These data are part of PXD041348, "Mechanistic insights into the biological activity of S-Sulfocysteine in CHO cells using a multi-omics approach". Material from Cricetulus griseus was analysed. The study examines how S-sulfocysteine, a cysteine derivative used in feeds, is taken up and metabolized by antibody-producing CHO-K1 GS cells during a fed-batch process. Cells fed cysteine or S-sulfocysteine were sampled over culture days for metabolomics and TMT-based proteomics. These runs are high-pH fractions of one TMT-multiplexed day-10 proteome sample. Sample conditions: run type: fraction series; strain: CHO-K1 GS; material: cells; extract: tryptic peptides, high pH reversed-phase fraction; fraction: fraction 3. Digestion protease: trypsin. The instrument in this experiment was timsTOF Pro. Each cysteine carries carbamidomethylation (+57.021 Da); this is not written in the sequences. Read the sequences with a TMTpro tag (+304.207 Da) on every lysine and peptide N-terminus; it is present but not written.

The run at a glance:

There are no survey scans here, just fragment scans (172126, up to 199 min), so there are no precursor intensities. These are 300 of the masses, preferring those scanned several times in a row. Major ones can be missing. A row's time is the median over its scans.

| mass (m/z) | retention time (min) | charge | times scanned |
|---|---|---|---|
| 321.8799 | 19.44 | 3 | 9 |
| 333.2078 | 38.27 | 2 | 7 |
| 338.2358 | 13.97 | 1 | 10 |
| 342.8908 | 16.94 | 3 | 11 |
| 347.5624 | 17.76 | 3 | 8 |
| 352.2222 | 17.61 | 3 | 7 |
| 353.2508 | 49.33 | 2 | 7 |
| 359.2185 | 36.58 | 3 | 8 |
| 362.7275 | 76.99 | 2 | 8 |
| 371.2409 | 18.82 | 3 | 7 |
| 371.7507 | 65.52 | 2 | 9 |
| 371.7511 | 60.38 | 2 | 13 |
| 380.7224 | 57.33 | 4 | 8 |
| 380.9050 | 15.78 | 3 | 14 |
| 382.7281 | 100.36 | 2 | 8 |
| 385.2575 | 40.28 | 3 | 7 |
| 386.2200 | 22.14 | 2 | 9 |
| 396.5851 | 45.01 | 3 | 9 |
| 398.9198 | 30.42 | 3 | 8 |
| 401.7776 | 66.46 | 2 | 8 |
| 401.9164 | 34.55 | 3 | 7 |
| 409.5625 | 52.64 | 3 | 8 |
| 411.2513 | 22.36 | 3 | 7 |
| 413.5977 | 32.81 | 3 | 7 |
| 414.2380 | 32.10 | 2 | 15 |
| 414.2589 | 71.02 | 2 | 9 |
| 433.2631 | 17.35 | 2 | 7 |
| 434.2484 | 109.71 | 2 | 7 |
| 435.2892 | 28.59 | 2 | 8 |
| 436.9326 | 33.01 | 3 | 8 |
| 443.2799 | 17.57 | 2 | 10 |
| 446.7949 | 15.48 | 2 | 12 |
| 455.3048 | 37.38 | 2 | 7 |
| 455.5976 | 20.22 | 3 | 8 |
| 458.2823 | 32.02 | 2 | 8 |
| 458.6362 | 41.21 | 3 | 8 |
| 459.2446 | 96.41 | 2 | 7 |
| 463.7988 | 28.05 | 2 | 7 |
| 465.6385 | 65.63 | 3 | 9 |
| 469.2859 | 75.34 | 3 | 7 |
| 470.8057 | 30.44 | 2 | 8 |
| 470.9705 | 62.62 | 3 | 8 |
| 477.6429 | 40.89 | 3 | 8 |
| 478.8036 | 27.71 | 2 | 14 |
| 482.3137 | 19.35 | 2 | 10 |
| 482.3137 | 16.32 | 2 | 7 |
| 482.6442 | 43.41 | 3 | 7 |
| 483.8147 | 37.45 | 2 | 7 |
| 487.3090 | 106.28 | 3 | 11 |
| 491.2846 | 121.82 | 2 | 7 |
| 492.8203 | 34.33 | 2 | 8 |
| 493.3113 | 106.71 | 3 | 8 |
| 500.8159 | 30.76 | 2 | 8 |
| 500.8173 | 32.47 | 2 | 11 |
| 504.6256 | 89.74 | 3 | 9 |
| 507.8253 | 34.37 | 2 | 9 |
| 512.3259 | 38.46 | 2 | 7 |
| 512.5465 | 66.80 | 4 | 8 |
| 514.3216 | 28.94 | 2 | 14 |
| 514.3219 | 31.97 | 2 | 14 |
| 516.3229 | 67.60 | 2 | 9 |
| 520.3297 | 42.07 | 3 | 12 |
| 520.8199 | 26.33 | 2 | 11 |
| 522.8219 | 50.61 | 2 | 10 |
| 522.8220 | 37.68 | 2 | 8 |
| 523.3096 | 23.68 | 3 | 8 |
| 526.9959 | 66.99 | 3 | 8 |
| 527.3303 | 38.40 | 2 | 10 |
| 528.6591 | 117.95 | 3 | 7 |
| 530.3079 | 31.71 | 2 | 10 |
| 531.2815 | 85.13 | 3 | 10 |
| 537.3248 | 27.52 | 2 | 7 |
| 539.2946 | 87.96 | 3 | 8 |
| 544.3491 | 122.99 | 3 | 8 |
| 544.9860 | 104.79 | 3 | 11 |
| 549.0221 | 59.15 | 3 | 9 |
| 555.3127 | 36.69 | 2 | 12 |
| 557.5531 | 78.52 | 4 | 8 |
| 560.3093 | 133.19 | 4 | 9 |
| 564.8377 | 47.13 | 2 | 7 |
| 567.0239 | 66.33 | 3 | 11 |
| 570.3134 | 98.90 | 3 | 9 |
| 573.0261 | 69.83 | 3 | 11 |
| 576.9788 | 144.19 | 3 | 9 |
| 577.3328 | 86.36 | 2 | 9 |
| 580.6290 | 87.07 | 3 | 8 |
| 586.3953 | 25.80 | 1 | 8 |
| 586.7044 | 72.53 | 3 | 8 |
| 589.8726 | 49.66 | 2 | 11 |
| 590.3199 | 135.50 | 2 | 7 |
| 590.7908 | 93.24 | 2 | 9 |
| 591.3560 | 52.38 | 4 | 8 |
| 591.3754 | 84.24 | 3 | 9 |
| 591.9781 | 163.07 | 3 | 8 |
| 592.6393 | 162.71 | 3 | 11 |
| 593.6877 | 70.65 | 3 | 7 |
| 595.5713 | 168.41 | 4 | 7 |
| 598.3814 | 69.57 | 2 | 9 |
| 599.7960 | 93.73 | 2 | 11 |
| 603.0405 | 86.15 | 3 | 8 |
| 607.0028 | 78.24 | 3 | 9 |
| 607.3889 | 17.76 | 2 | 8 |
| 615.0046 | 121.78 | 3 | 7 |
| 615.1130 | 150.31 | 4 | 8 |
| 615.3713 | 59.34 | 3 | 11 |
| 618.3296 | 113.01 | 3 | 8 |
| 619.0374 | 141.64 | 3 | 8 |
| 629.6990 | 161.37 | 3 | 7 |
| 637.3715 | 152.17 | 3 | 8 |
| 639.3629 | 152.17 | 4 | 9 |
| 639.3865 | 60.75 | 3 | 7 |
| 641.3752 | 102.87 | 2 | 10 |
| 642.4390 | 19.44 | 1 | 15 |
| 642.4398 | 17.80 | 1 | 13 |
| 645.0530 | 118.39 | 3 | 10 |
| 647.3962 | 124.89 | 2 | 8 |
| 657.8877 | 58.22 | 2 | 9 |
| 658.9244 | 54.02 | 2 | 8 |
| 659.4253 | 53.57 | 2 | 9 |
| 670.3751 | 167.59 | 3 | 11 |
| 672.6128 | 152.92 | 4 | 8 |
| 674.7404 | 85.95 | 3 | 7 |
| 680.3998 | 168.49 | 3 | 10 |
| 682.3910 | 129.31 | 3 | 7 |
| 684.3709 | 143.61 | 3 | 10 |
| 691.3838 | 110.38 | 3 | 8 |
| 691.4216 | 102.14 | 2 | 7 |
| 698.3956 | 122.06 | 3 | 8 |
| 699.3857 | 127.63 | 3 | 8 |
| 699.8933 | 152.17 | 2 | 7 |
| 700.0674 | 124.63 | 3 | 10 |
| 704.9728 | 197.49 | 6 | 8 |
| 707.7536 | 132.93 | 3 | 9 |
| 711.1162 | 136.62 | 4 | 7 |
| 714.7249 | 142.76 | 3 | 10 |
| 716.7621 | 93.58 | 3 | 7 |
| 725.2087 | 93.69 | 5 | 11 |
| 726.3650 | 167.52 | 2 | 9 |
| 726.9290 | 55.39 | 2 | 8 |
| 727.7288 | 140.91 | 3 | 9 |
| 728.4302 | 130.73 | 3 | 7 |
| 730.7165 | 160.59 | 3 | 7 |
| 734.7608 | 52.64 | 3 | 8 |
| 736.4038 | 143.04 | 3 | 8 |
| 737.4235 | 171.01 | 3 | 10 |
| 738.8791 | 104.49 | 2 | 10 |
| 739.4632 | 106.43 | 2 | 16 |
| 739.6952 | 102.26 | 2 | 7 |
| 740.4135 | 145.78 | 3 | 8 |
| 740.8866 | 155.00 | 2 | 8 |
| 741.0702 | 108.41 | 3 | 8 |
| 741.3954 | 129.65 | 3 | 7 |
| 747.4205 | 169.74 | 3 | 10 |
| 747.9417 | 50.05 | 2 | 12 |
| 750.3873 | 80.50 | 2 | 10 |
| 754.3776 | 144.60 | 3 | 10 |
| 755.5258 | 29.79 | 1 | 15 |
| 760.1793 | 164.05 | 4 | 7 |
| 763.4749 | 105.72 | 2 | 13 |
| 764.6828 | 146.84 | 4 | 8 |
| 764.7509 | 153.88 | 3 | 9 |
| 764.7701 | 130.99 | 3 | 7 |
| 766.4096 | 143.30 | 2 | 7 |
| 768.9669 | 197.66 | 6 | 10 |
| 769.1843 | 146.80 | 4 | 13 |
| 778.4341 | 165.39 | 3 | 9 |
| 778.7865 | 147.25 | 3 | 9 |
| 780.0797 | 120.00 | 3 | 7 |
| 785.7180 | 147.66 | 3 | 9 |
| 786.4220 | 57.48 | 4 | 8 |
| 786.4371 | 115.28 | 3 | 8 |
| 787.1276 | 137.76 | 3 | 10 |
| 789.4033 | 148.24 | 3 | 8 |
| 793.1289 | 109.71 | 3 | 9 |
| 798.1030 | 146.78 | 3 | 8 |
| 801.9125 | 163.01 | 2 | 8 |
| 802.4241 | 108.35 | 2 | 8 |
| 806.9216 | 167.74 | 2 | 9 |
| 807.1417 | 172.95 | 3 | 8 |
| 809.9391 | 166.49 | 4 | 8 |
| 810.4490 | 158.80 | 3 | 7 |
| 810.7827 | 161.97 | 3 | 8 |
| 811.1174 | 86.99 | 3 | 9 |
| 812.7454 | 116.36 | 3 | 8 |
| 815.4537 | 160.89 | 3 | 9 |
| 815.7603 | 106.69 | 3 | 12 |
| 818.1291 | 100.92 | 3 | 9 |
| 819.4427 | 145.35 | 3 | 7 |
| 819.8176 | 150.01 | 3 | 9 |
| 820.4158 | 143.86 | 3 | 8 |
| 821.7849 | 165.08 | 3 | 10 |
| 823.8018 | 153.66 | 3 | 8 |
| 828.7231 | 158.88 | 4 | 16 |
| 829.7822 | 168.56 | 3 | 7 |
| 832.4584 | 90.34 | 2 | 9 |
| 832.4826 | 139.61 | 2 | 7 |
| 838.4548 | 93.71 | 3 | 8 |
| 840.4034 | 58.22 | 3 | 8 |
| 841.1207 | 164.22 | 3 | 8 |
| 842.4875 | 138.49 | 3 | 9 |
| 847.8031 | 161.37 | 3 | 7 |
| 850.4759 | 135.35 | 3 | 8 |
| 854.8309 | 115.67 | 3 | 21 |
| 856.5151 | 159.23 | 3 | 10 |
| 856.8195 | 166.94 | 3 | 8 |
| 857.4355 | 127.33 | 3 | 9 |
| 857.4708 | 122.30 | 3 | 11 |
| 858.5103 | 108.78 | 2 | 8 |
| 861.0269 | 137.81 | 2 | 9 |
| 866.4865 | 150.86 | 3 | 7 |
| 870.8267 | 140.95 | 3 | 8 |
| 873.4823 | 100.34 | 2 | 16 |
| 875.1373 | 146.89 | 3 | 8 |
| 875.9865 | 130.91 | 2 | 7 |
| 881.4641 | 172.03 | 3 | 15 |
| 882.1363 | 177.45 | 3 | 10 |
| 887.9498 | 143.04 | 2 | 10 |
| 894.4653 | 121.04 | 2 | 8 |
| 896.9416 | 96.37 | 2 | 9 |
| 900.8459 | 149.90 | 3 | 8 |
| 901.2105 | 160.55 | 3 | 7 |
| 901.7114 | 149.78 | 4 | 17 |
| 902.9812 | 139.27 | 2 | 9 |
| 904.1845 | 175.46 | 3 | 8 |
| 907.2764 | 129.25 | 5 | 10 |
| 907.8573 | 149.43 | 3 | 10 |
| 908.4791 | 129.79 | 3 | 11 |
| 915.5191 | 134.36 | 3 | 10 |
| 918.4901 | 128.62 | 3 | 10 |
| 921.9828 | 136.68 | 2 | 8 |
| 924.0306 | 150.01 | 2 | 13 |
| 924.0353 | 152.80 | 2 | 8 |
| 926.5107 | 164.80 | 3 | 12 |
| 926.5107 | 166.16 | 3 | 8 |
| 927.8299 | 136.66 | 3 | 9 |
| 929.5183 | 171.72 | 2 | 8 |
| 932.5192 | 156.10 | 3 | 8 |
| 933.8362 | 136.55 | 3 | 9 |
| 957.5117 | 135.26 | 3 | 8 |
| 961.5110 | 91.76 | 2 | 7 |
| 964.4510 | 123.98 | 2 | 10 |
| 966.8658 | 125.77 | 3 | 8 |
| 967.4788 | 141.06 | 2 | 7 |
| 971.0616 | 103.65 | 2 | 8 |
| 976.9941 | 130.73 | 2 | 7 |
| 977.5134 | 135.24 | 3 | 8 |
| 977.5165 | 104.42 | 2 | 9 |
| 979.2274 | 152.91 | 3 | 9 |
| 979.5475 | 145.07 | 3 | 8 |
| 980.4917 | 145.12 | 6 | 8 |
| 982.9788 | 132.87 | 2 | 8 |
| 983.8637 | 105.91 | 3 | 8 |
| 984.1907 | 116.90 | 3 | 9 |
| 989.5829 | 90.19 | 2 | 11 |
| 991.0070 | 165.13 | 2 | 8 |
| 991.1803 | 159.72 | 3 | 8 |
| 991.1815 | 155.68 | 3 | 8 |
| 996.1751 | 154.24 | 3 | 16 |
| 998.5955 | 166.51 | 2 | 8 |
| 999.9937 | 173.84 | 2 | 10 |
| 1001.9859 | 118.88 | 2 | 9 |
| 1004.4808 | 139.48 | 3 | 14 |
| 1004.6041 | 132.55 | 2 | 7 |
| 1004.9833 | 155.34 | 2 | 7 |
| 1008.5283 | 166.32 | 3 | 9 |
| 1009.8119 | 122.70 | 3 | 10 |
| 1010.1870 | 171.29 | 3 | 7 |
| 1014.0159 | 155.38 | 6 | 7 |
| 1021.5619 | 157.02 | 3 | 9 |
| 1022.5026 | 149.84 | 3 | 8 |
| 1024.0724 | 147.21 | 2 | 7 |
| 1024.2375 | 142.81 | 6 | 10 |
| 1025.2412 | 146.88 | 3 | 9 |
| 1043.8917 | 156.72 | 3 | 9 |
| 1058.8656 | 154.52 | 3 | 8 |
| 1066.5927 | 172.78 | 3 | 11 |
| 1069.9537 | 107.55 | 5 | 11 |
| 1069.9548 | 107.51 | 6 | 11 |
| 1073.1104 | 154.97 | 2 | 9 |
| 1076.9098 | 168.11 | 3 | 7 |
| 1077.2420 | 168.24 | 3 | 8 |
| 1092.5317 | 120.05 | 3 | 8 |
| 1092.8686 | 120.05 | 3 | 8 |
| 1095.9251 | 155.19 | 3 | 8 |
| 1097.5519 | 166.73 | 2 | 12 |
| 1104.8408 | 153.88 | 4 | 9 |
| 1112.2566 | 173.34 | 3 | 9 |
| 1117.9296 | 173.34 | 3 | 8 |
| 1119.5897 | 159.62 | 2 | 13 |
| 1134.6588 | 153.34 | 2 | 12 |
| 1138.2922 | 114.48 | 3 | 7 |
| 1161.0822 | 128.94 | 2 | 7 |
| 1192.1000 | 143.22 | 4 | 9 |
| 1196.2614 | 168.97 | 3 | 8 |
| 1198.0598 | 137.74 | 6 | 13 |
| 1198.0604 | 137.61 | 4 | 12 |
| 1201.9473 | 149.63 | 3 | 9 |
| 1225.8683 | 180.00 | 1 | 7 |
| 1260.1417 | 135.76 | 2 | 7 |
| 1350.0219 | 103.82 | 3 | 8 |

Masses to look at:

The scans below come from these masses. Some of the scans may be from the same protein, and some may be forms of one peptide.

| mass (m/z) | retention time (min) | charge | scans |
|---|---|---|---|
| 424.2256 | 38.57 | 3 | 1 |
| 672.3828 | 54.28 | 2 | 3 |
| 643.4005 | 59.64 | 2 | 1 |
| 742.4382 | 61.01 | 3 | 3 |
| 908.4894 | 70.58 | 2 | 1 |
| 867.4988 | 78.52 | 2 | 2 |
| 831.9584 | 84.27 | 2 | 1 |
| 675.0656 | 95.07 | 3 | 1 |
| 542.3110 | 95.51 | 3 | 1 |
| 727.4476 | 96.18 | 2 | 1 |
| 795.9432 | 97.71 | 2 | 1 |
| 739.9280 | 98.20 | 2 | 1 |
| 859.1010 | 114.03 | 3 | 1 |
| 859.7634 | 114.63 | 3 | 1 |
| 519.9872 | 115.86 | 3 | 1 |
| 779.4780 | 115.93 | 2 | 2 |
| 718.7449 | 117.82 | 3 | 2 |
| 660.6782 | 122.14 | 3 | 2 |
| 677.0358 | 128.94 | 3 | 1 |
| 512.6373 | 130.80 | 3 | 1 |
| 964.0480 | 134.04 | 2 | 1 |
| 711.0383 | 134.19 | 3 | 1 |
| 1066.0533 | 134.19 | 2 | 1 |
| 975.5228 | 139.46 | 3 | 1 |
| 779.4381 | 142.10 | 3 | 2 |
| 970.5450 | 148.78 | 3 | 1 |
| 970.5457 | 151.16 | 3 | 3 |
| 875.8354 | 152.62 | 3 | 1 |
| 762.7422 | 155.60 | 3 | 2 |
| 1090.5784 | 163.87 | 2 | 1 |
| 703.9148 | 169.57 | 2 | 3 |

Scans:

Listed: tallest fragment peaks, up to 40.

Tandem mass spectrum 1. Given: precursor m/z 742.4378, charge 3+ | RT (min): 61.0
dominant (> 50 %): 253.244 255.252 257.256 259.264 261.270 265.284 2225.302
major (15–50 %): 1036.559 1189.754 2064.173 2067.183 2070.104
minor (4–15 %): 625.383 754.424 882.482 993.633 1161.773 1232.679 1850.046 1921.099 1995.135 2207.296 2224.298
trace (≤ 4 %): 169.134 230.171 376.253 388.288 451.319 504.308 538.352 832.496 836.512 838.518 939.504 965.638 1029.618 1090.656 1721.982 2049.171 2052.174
Possible sequences:
1. AQGKPVPGQESSK, probability 0.90
Ions assigned: 376.25: b1, 451.32: y1, 504.31: b2, 538.35: y2, 625.38: y3, 754.42: y4, 882.48: y5, 939.50: y6, 965.64: a4, 993.63: b4, 1036.56: y7, 1189.75: b6, 1232.68: y9, 1850.05: y12, 2225.30: prec

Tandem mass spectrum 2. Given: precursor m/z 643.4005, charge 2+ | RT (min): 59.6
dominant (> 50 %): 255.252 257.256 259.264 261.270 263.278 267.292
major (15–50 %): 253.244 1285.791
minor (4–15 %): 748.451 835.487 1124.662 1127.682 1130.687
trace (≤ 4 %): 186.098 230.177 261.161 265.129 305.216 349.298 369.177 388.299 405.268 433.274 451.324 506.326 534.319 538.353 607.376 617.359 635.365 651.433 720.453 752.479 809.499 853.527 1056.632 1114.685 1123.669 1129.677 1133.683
Possible sequences:
1. AGTTLSK, probability 0.70
Ions assigned: 305.22: whole tag, 433.27: b2, 451.32: y1, 506.33: a3, 534.32: b3, 538.35: y2, 607.38: a4, 617.36: b4-H2O, 635.37: b4, 651.43: y3, 720.45: a5, 748.45: b5, 752.48: y4, 835.49: b6, 853.53: y5, 1285.79: prec

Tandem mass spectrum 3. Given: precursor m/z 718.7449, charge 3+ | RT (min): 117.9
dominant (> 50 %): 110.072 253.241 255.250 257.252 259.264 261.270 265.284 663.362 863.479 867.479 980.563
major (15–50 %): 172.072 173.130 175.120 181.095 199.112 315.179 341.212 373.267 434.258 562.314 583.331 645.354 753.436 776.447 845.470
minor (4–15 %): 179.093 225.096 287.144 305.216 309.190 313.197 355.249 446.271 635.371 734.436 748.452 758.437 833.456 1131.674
Possible sequences:
1. EQTLSPTIINGLHSIAR, probability 0.99
Ions assigned: 110.07: H immonium, 172.07: int. NG, 175.12: y1, 225.10: int. HS, 305.22: whole tag, 434.26: b1, 446.27: y4, 562.31: b2, 583.33: y5, 635.37: a3, 645.35: b3-H2O, 663.36: b3, 748.45: a4, 753.44: y7, 758.44: b4-H2O, 776.45: b4, 845.47: b5-H2O, 863.48: b5, 867.48: y8, 980.56: y9

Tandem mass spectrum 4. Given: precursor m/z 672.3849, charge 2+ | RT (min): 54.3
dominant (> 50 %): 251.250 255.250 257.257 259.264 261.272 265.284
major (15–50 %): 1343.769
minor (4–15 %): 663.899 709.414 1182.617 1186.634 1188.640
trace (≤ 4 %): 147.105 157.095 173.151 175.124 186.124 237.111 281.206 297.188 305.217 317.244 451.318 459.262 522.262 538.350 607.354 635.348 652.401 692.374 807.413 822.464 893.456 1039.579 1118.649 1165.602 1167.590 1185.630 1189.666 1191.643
Possible sequences:
1. GCLGNSK, probability 0.90
Ions assigned: 451.32: y1, 522.26: b2, 538.35: y2, 607.35: a3, 635.35: b3, 652.40: y3, 692.37: b4, 709.41: y4, 893.46: b6

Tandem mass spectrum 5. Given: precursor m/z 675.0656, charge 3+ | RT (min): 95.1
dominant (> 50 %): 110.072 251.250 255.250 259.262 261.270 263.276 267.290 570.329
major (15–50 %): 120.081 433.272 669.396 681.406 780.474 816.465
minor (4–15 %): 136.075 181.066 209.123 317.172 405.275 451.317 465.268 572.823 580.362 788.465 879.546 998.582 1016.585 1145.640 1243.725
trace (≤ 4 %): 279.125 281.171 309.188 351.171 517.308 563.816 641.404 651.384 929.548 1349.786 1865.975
Possible sequences:
1. QHVFISQVVTEK, probability 0.99
Ions assigned: 110.07: H immonium, 120.08: F immonium, 405.28: a1, 433.27: b1, 451.32: y1, 563.82: b7-H2O 2+, 570.33: b2, 572.82: b7 2+, 580.36: y2, 641.40: a3, 651.38: b3-H2O, 669.40: b3, 681.41: y3, 780.47: y4, 788.47: a4, 816.47: b4, 879.55: y5, 929.55: b5, 998.58: b6-H2O, 1016.59: b6

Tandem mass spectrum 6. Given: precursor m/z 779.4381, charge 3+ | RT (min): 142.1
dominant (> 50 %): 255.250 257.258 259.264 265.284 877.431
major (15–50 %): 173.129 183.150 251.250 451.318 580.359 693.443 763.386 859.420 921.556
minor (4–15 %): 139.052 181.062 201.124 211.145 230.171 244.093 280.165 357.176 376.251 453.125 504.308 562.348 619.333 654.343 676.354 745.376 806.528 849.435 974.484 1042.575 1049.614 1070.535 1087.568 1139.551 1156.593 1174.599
Possible sequences:
1. AQDGSNPLSLQDLIEK, probability 0.99
Ions assigned: 173.13: int. LS-CO, 183.15: int. PL-CO, 201.12: int. LS, 211.15: int. PL, 244.09: int. QD, 357.18: int. LQD, 376.25: b1, 451.32: y1, 504.31: b2, 562.35: y2-H2O, 580.36: y2, 619.33: b3, 654.34: int. PLSLQD, 676.35: b4, 693.44: y3, 745.38: b5-H2O, 763.39: b5, 806.53: y4, 849.44: a6, 859.42: b6-H2O, 877.43: b6, 921.56: y5, 974.48: b7, 1049.61: y6, 1070.54: b8-NH3, 1087.57: b8, 1156.59: b9-H2O, 1174.60: b9

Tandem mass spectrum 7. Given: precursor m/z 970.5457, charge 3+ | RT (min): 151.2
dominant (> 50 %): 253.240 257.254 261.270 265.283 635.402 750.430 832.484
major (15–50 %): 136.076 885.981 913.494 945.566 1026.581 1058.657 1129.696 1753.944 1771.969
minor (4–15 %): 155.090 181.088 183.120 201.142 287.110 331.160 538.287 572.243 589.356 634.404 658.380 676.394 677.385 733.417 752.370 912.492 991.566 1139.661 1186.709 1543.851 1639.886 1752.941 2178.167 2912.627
Possible sequences:
1. GNISGVLIAGGENGNIILYDPSK, probability 0.99
Ions assigned: 136.08: Y immonium, 589.36: b3, 635.40: y3, 658.38: b4-H2O, 676.39: b4, 733.42: b5, 750.43: y4, 832.48: b6, 913.49: y5, 945.57: b7, 1026.58: y6, 1058.66: b8, 1129.70: b9, 1139.66: y7, 1186.71: b10, 1543.85: b14, 1639.89: b15-H2O, 1752.94: b16-H2O, 1753.94: b16-NH3

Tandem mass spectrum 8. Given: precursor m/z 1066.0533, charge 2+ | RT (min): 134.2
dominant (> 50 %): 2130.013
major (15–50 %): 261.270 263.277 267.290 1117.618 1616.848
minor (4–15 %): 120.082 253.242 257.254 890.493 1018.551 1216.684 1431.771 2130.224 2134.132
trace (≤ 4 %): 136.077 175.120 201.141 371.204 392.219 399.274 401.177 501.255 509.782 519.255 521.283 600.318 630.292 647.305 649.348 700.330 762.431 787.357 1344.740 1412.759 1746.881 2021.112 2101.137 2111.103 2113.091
Possible sequences:
1. SEQLQQVVQSQGFVSY, probability 0.99
Ions assigned: 120.08: F immonium, 136.08: Y immonium, 401.18: int. QSQG, 521.28: b2, 649.35: b3, 700.33: y6, 762.43: b4, 787.36: y7, 890.49: b5, 1018.55: b6, 1117.62: b7, 1216.68: b8, 1344.74: b9, 1431.77: b10, 1616.85: b12, 1746.88: b13-NH3

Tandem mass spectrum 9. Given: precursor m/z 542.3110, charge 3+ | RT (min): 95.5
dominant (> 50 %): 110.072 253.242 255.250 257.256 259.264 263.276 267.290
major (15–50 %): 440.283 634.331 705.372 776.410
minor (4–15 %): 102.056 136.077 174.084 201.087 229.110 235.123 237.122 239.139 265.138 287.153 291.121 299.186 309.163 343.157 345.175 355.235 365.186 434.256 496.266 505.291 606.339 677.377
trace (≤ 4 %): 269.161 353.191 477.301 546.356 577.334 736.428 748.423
Possible sequences: unidentified

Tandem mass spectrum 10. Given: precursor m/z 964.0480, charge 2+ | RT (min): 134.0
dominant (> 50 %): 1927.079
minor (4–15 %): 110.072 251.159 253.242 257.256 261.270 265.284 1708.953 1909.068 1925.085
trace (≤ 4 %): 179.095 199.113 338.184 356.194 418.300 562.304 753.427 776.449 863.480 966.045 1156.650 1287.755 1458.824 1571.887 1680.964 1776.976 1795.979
Against scan 3, the neutral mass is about 227.13 Da lighter. Shared peaks include scan 3's b4 and b5. Moved by the same mass: scan 3's y5 to 356.19 (y3 here), y9 to 753.43 (y7 here).
Possible sequences:
1. EQTLSPTIINGLHSI, probability 0.95
Ions assigned: 110.07: H immonium, 338.18: y3-H2O, 356.19: y3, 753.43: y7, 776.45: b4, 863.48: b5, 1156.65: b8-H2O, 1287.76: b9, 1458.82: b11, 1571.89: b12, 1680.96: a13, 1708.95: b13, 1795.98: b14, 1927.08: prec

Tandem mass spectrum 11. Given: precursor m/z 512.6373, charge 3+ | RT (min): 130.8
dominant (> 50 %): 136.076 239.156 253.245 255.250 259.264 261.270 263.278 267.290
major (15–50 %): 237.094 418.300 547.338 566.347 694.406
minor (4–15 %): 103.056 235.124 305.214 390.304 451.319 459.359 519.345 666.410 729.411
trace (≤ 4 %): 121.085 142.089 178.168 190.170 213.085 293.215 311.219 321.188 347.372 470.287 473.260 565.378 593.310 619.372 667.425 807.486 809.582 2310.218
Possible sequences:
1. LEFLYDK, probability 0.99
Ions assigned: 136.08: Y immonium, 305.21: whole tag, 390.30: a1, 418.30: b1, 451.32: y1, 519.35: a2, 547.34: b2, 566.35: y2, 666.41: a3, 694.41: b3, 729.41: y3, 807.49: b4

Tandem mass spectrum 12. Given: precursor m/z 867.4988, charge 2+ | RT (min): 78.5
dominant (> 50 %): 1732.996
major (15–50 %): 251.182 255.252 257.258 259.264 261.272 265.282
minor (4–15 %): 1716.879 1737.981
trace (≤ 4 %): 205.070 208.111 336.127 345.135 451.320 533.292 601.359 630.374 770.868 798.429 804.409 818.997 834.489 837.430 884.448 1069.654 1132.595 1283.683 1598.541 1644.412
Possible sequences: unknown

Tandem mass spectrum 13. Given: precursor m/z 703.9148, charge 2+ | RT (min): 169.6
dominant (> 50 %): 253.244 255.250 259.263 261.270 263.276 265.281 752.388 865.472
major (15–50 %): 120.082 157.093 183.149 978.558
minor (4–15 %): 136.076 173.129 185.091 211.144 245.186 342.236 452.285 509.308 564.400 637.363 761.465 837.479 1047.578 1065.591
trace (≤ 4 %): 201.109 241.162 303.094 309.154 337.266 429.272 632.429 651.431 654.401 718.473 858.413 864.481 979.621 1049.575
Possible sequences: none found

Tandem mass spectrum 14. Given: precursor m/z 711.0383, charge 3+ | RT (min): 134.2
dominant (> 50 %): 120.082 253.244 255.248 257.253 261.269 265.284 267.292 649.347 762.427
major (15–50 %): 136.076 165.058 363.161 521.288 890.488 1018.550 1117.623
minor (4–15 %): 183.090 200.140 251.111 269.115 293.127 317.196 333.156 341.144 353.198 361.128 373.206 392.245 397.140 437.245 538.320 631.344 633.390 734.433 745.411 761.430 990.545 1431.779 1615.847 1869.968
The same neutral mass as scan 8, at another charge and at about the same time. Shared peaks include scan 8's b2, b3, b4, b5, b6, b7 and b10.
Possible sequences:
1. SEQLQQVVQSQGFVSY, probability 0.99
Ions assigned: 120.08: F immonium, 136.08: Y immonium, 269.12: y2, 333.16: int. QGF, 392.25: b1, 521.29: b2, 631.34: b3-H2O, 649.35: b3, 734.43: a4, 745.41: b4-NH3, 762.43: b4, 890.49: b5, 1018.55: b6, 1117.62: b7, 1431.78: b10

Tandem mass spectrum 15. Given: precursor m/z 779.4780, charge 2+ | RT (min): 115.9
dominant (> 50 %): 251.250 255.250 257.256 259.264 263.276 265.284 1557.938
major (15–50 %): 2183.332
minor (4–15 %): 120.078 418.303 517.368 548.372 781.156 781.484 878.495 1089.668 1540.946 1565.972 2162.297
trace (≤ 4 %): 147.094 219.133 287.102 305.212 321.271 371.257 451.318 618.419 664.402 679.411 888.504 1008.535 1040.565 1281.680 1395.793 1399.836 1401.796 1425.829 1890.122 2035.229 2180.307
Possible sequences:
1. LVTFENVK, probability 0.90
Ions assigned: 120.08: F immonium, 305.21: whole tag, 418.30: b1, 451.32: y1, 517.37: b2, 618.42: b3

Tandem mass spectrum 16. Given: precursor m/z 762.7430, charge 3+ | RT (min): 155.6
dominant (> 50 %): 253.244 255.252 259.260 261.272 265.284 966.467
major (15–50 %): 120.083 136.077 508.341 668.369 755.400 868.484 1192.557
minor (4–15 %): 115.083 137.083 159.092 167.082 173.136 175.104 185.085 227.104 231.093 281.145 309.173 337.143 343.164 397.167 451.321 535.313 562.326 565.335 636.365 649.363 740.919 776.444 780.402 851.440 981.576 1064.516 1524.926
Possible sequences:
1. AWSMADPELLLSCGK, probability 0.99
Ions assigned: 159.09: W immonium, 451.32: y1, 508.34: y2, 562.33: b2, 649.36: b3, 668.37: y3, 755.40: y4, 780.40: b4, 851.44: b5, 868.48: y5, 966.47: b6, 981.58: y6, 1192.56: b8

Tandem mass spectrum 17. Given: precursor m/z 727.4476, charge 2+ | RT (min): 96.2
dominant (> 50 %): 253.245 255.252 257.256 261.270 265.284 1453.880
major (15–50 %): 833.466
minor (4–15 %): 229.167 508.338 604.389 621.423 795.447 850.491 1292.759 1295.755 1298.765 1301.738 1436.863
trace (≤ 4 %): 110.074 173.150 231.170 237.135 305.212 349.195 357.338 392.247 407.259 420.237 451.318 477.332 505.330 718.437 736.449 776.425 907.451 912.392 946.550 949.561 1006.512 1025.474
Possible sequences:
1. SLVNDIGK, probability 0.90
Ions assigned: 305.21: whole tag, 392.25: b1, 451.32: y1, 477.33: a2, 505.33: b2, 508.34: y2, 621.42: y3, 718.44: b4, 736.45: y4, 833.47: b5, 850.49: y5, 946.55: b6, 949.56: y6, 1453.88: prec

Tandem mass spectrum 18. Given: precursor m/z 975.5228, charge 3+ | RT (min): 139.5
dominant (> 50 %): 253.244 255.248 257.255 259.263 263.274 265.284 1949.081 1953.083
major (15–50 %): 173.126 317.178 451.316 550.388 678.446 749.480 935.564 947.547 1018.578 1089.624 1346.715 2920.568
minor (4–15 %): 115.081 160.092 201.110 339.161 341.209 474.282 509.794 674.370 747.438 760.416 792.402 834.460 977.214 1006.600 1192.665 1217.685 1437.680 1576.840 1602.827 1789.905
Possible sequences:
1. LSQNSLAAQEEGSLGEAWAQVK, probability 0.99
Ions assigned: 451.32: y1, 550.39: y2, 678.45: y3, 747.44: b4, 749.48: y4, 834.46: b5, 935.56: y5, 947.55: b6, 1006.60: y6, 1018.58: b7, 1089.62: b8, 1192.67: y8, 1217.69: b9, 1346.72: b10, 1789.91: b15

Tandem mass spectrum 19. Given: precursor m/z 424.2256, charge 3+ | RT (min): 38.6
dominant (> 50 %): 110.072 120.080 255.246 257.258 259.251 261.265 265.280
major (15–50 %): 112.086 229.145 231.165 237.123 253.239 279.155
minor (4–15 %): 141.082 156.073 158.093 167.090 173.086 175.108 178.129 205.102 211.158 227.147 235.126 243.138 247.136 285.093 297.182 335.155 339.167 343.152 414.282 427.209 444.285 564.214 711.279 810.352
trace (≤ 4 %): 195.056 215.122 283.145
Possible sequences:
1. RVFNDCR, probability 0.95
Ions assigned: 112.09: R-NH3 immonium, 120.08: F immonium, 158.09: y1-NH3, 231.17: b1 2+, 335.16: y2, 564.21: y4, 711.28: y5, 810.35: y6

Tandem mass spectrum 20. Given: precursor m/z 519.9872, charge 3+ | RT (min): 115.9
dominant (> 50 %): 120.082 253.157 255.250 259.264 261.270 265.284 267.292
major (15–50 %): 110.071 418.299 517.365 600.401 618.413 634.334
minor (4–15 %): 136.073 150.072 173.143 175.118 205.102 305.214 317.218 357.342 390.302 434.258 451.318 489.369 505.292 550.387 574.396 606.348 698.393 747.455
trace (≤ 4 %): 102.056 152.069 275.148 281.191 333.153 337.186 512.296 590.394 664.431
The same neutral mass as scan 15, at another charge and at about the same time. Shared peaks include that scan's b1, b2, b3 and y1.
Possible sequences:
1. LVTFENVK, probability 0.99
Ions assigned: 102.06: E immonium, 120.08: F immonium, 305.21: whole tag, 390.30: a1, 418.30: b1, 451.32: y1, 489.37: a2, 512.30: y6-H2O 2+, 517.37: b2, 550.39: y2, 600.40: b3-H2O, 618.41: b3, 664.43: y3

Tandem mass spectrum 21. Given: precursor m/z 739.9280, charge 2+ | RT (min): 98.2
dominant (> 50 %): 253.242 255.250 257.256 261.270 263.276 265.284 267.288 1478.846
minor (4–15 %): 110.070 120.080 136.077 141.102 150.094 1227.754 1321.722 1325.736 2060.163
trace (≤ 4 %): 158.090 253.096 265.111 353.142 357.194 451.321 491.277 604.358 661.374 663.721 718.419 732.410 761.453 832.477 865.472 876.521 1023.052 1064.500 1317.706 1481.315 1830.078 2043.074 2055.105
Possible sequences:
1. EGIGGFYK, probability 0.90
Ions assigned: 120.08: F immonium, 136.08: Y immonium, 451.32: y1, 491.28: b2, 604.36: b3, 661.37: b4, 718.42: b5, 761.45: y3, 865.47: b6, 1478.85: prec

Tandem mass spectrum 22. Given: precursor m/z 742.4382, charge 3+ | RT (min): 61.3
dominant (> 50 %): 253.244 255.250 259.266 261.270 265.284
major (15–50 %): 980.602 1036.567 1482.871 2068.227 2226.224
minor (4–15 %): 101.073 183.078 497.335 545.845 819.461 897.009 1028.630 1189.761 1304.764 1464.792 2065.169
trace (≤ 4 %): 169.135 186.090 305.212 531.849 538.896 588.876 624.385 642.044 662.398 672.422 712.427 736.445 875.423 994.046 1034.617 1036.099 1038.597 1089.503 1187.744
Possible sequences:
1. AQGKPVPGQESSK, probability 0.90
Ions assigned: 101.07: Q immonium, 545.85: b5 2+, 672.42: b8 2+, 736.45: b9 2+, 1036.57: y7, 1189.76: b6

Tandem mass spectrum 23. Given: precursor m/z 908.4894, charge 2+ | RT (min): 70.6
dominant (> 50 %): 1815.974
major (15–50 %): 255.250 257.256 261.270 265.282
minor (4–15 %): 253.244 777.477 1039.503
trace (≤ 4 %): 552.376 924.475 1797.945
Possible sequences:
1. CLSSATDPQTK, probability 0.90
Ions assigned: 552.38: y2, 777.48: y4, 924.48: b6, 1039.50: b7, 1815.97: prec

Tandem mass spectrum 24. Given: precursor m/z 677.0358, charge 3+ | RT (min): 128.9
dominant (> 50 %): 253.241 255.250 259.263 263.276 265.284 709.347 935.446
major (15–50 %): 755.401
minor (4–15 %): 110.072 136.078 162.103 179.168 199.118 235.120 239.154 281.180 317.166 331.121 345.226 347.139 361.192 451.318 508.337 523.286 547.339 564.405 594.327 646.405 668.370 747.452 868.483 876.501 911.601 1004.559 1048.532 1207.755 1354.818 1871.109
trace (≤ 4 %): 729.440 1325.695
Compared with scan 16, the neutral mass is about 257.12 Da lighter. The peaks in common include that scan's y1, y2, y3, y4 and y5. Moved by the same mass: that scan's b4 to 523.29 (b2 here), b5 to 594.33 (b3 here), b6 to 709.35 (b4 here), b8 to 935.45 (b6 here).
Possible sequences:
1. SMADPELLLSCGK, probability 0.99
Ions assigned: 451.32: y1, 508.34: y2, 523.29: b2, 594.33: b3, 668.37: y3, 709.35: b4, 755.40: y4, 868.48: y5, 935.45: b6, 1048.53: b7

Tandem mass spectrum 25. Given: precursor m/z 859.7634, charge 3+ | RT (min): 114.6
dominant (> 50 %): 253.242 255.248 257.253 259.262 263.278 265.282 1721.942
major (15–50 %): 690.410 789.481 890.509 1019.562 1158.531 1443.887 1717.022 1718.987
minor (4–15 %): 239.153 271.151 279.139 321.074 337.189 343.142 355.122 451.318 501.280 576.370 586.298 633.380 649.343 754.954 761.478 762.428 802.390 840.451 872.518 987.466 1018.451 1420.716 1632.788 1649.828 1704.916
Possible sequences:
1. SEQLQQVVQSQGFVSYCQ(deam)R picked at isotope +1, probability 0.10
2. SEQLQQVVQ(deam)SQGFVSYCQR picked at isotope +1, probability 0.05
3. SEQLQ(deam)QVVQSQGFVSYCQR picked at isotope +1, probability 0.05
4. SEQLQQVVQSQ(deam)GFVSYCQR picked at isotope +1, probability 0.05
Ions assigned for the leading candidate: 649.34: b3, 762.43: b4

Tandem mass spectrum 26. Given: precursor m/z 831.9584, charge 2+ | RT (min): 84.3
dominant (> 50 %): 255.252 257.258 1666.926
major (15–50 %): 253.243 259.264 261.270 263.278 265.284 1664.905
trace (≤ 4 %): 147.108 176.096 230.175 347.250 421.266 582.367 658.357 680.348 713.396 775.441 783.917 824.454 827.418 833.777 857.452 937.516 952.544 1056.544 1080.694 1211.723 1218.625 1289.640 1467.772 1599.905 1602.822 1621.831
Possible sequences: none found

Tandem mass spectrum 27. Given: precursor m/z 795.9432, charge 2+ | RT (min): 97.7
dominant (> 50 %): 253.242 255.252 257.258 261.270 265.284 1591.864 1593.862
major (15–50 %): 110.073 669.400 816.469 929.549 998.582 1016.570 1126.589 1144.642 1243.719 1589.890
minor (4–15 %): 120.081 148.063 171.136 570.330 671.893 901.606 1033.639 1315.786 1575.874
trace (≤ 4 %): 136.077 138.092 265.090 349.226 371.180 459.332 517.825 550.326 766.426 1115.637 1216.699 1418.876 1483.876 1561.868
Compared with scan 5, the neutral mass is about 432.30 Da lighter. The peaks in common include scan 5's b2, b3, b4, b5 and b6. Shifted by that mass: that scan's y2 to 148.06 (y1 here).
Possible sequences:
1. QHVFISQVVTE, probability 0.99
Ions assigned: 110.07: H immonium, 120.08: F immonium, 148.06: y1, 570.33: b2, 669.40: b3, 671.89: b9 2+, 816.47: b4, 929.55: b5, 998.58: b6-H2O, 1016.57: b6, 1144.64: b7, 1243.72: b8

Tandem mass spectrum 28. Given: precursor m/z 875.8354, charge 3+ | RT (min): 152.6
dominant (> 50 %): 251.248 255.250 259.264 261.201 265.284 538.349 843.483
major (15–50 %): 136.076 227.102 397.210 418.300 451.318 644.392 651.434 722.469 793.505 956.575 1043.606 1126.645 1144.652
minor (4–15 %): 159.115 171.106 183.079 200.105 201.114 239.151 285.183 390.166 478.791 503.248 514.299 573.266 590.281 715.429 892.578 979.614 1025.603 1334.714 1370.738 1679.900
Possible sequences:
1. LPEAQLSTPEYISVAALSK, probability 0.99
Ions assigned: 136.08: Y immonium, 227.10: int. PE, 390.17: int. PEY, 418.30: b1, 451.32: y1, 503.25: int. PEYI, 538.35: y2, 590.28: int. PEYIS, 644.39: b3, 651.43: y3, 715.43: b4, 722.47: y4, 793.51: y5, 843.48: b5, 892.58: y6, 956.58: b6, 979.61: y7, 1025.60: b7-H2O, 1043.61: b7, 1126.65: b8-H2O, 1144.65: b8, 1370.74: b10

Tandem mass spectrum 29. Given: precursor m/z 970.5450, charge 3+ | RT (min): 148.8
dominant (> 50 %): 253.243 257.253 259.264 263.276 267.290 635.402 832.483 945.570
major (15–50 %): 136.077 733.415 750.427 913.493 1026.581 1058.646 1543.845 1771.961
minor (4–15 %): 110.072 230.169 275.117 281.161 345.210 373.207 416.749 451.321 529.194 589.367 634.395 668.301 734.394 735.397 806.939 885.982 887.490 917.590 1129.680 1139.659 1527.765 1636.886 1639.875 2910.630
Same precursor as scan 7, but 2 min earlier. The peaks in common include scan 7's b8, b9, b14, y3, y4, y5, y6 and y7.
Possible sequences:
1. GNISGVLIAGGENGNIILYDPSK, probability 0.99
Ions assigned: 136.08: Y immonium, 451.32: y1, 589.37: b3, 635.40: y3, 733.42: b5, 750.43: y4, 832.48: b6, 913.49: y5, 945.57: b7, 1026.58: y6, 1058.65: b8, 1129.68: b9, 1139.66: y7, 1543.85: b14, 1639.88: b15-H2O

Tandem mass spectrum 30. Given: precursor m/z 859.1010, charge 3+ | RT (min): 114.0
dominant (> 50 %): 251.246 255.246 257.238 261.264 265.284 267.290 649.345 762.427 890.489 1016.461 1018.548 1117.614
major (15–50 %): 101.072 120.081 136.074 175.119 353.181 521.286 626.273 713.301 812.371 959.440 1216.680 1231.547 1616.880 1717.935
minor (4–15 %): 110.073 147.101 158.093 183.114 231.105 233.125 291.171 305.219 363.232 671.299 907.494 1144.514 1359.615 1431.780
Relative to scan 14, this peptide measures about 444.19 Da heavier. Recurring here: that scan's b2, b3, b4, b5, b6, b7 and b10. Moved by the same mass: that scan's y2 to 713.30 (y5 here).
Possible sequences:
1. SEQLQQVVQSQGFVSYCQR, probability 0.99
Ions assigned: 101.07: Q immonium, 120.08: F immonium, 136.07: Y immonium, 158.09: y1-NH3, 175.12: y1, 521.29: b2, 626.27: y4, 649.35: b3, 671.30: y11-H2O 2+, 713.30: y5, 762.43: b4, 812.37: y6, 890.49: b5, 959.44: y7, 1016.46: y8, 1018.55: b6, 1117.61: b7, 1144.51: y9, 1216.68: b8, 1231.55: y10, 1359.62: y11, 1431.78: b10, 1616.88: b12

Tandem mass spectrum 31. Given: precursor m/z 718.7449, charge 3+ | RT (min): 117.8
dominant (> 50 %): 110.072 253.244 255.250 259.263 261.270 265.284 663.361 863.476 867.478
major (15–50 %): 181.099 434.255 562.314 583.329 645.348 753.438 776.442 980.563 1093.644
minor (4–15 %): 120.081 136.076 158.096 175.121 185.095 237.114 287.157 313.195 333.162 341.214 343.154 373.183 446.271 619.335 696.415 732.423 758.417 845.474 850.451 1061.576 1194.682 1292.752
The same precursor as scan 3 and at about the same time. Recurring here: that scan's b4, b5, y1, y4, y5, y7, y8 and y9.
Possible sequences:
1. EQTLSPTIINGLHSIAR, probability 0.99
Ions assigned: 110.07: H immonium, 175.12: y1, 434.26: b1, 446.27: y4, 562.31: b2, 583.33: y5, 645.35: b3-H2O, 663.36: b3, 696.42: y6, 753.44: y7, 776.44: b4, 845.47: b5-H2O, 850.45: y8-NH3, 863.48: b5, 867.48: y8, 980.56: y9, 1061.58: b7, 1093.64: y10, 1194.68: y11

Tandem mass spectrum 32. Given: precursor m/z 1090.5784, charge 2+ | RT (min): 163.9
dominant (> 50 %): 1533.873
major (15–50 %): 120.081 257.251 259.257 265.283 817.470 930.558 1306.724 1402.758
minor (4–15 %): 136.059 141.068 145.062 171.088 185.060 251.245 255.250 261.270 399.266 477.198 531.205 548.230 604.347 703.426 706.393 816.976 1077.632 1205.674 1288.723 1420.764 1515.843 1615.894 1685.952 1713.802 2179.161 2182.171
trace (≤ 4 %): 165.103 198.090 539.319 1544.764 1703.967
Possible sequences:
1. ALDVNIFQTNLVASGANE, probability 0.99
Ions assigned: 120.08: F immonium, 145.06: int. SG, 477.20: y5, 531.21: y6-NH3, 548.23: y6, 703.43: b4, 817.47: b5, 930.56: b6, 1077.63: b7, 1205.67: b8, 1288.72: b9-H2O, 1306.72: b9, 1402.76: b10-H2O, 1420.76: b10, 1515.84: b11-H2O, 1533.87: b11, 1615.89: b12-NH3, 1685.95: b13-H2O, 1703.97: b13

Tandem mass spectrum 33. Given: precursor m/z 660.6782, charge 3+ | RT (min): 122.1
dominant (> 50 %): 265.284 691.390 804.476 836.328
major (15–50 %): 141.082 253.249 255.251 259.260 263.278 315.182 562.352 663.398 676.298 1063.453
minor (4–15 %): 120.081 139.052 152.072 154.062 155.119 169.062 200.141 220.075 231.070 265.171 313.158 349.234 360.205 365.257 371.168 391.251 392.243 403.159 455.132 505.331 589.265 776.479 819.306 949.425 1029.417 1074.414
Possible sequences:
1. SLGELINICSNDGQR, probability 0.99
Ions assigned: 392.24: b1, 505.33: b2, 562.35: b3, 589.27: y5, 663.40: a4, 676.30: y6, 691.39: b4, 776.48: a5, 804.48: b5, 819.31: y7-NH3, 836.33: y7, 949.43: y8, 1063.45: y9

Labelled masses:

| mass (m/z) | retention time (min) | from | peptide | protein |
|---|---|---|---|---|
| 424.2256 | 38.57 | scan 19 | RVFNDCR | GNAS |
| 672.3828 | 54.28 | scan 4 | GCLGNSK | GNAS |
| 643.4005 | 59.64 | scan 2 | AGTTLSK (uncertain) | tRNA pseudouridine(55) synthase (A0A8C2LV51), if the peptide is right |
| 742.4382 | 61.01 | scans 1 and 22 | AQGKPVPGQESSK | Sec31a |
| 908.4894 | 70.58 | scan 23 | CLSSATDPQTK | Sec31a |
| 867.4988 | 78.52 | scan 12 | unknown | - |
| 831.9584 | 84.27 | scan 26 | unknown | - |
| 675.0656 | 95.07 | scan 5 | QHVFISQVVTEK | Sec31a |
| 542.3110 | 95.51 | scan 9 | unknown | - |
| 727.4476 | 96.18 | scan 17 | SLVNDIGK | tRNA pseudouridine(55) synthase (A0A8C2LV51) |
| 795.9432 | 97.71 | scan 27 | QHVFISQVVTE | Sec31a |
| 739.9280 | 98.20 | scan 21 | EGIGGFYK | SLC25A32 |
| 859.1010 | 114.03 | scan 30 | SEQLQQVVQSQGFVSYCQR | Sec31a |
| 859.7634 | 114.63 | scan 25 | SEQLQQVVQSQGFVSYCQ(deam)R picked at isotope +1 (only a guess) | Sec31a, if the peptide is right |
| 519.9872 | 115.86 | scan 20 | LVTFENVK | Sec31a |
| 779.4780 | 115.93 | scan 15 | LVTFENVK | Sec31a |
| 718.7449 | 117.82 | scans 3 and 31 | EQTLSPTIINGLHSIAR | Sec31a |
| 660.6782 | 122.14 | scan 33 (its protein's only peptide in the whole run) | SLGELINICSNDGQR | Abcc5 (rests on one peptide) |
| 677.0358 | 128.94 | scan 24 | SMADPELLLSCGK | Sec31a |
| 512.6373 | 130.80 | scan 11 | LEFLYDK | Sec31a |
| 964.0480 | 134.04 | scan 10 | EQTLSPTIINGLHSI | Sec31a |
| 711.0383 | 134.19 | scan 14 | SEQLQQVVQSQGFVSY | Sec31a |
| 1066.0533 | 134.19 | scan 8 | SEQLQQVVQSQGFVSY | Sec31a |
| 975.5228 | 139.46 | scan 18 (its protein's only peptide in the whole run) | LSQNSLAAQEEGSLGEAWAQVK | Gas7 (rests on one peptide) |
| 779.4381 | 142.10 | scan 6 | AQDGSNPLSLQDLIEK | Sec31a |
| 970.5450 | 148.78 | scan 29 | GNISGVLIAGGENGNIILYDPSK | Sec31a |
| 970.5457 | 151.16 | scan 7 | GNISGVLIAGGENGNIILYDPSK | Sec31a |
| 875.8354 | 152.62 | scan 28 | LPEAQLSTPEYISVAALSK | SLC25A32 |
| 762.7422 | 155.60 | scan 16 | AWSMADPELLLSCGK | Sec31a |
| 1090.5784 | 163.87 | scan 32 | ALDVNIFQTNLVASGANE | Sec31a |
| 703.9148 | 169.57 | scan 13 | unknown | - |

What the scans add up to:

- Scans 1, 3, 5, 6, 7, 8, 10, 11, 14, 15, 16, 20, 22, 23, 24, 27, 29, 30, 31 and 32: 15 peptides of Protein transport protein Sec31A (Sec31a, A0A9J7KCA8). These scans cover residues 83-105, 127-144, 267-281, 404-411, 425-436, 442-460, 708-723, 789-801, 1160-1170, 1180-1186 and 1189-1205 of its 1250 residues. Scan 25 may belong here too.
- Scans 4 and 19: 2 peptides of Guanine nucleotide-binding protein G(s) subunit alpha (GNAS, Q8R4A8). These scans cover residues 2-8 and 374-380 of its 394 residues.
- Scans 21 and 28: 2 peptides of Solute carrier family 25 member 32 (SLC25A32, Q6IZB5). These scans cover residues 217-235 and 273-280 of its 316 residues.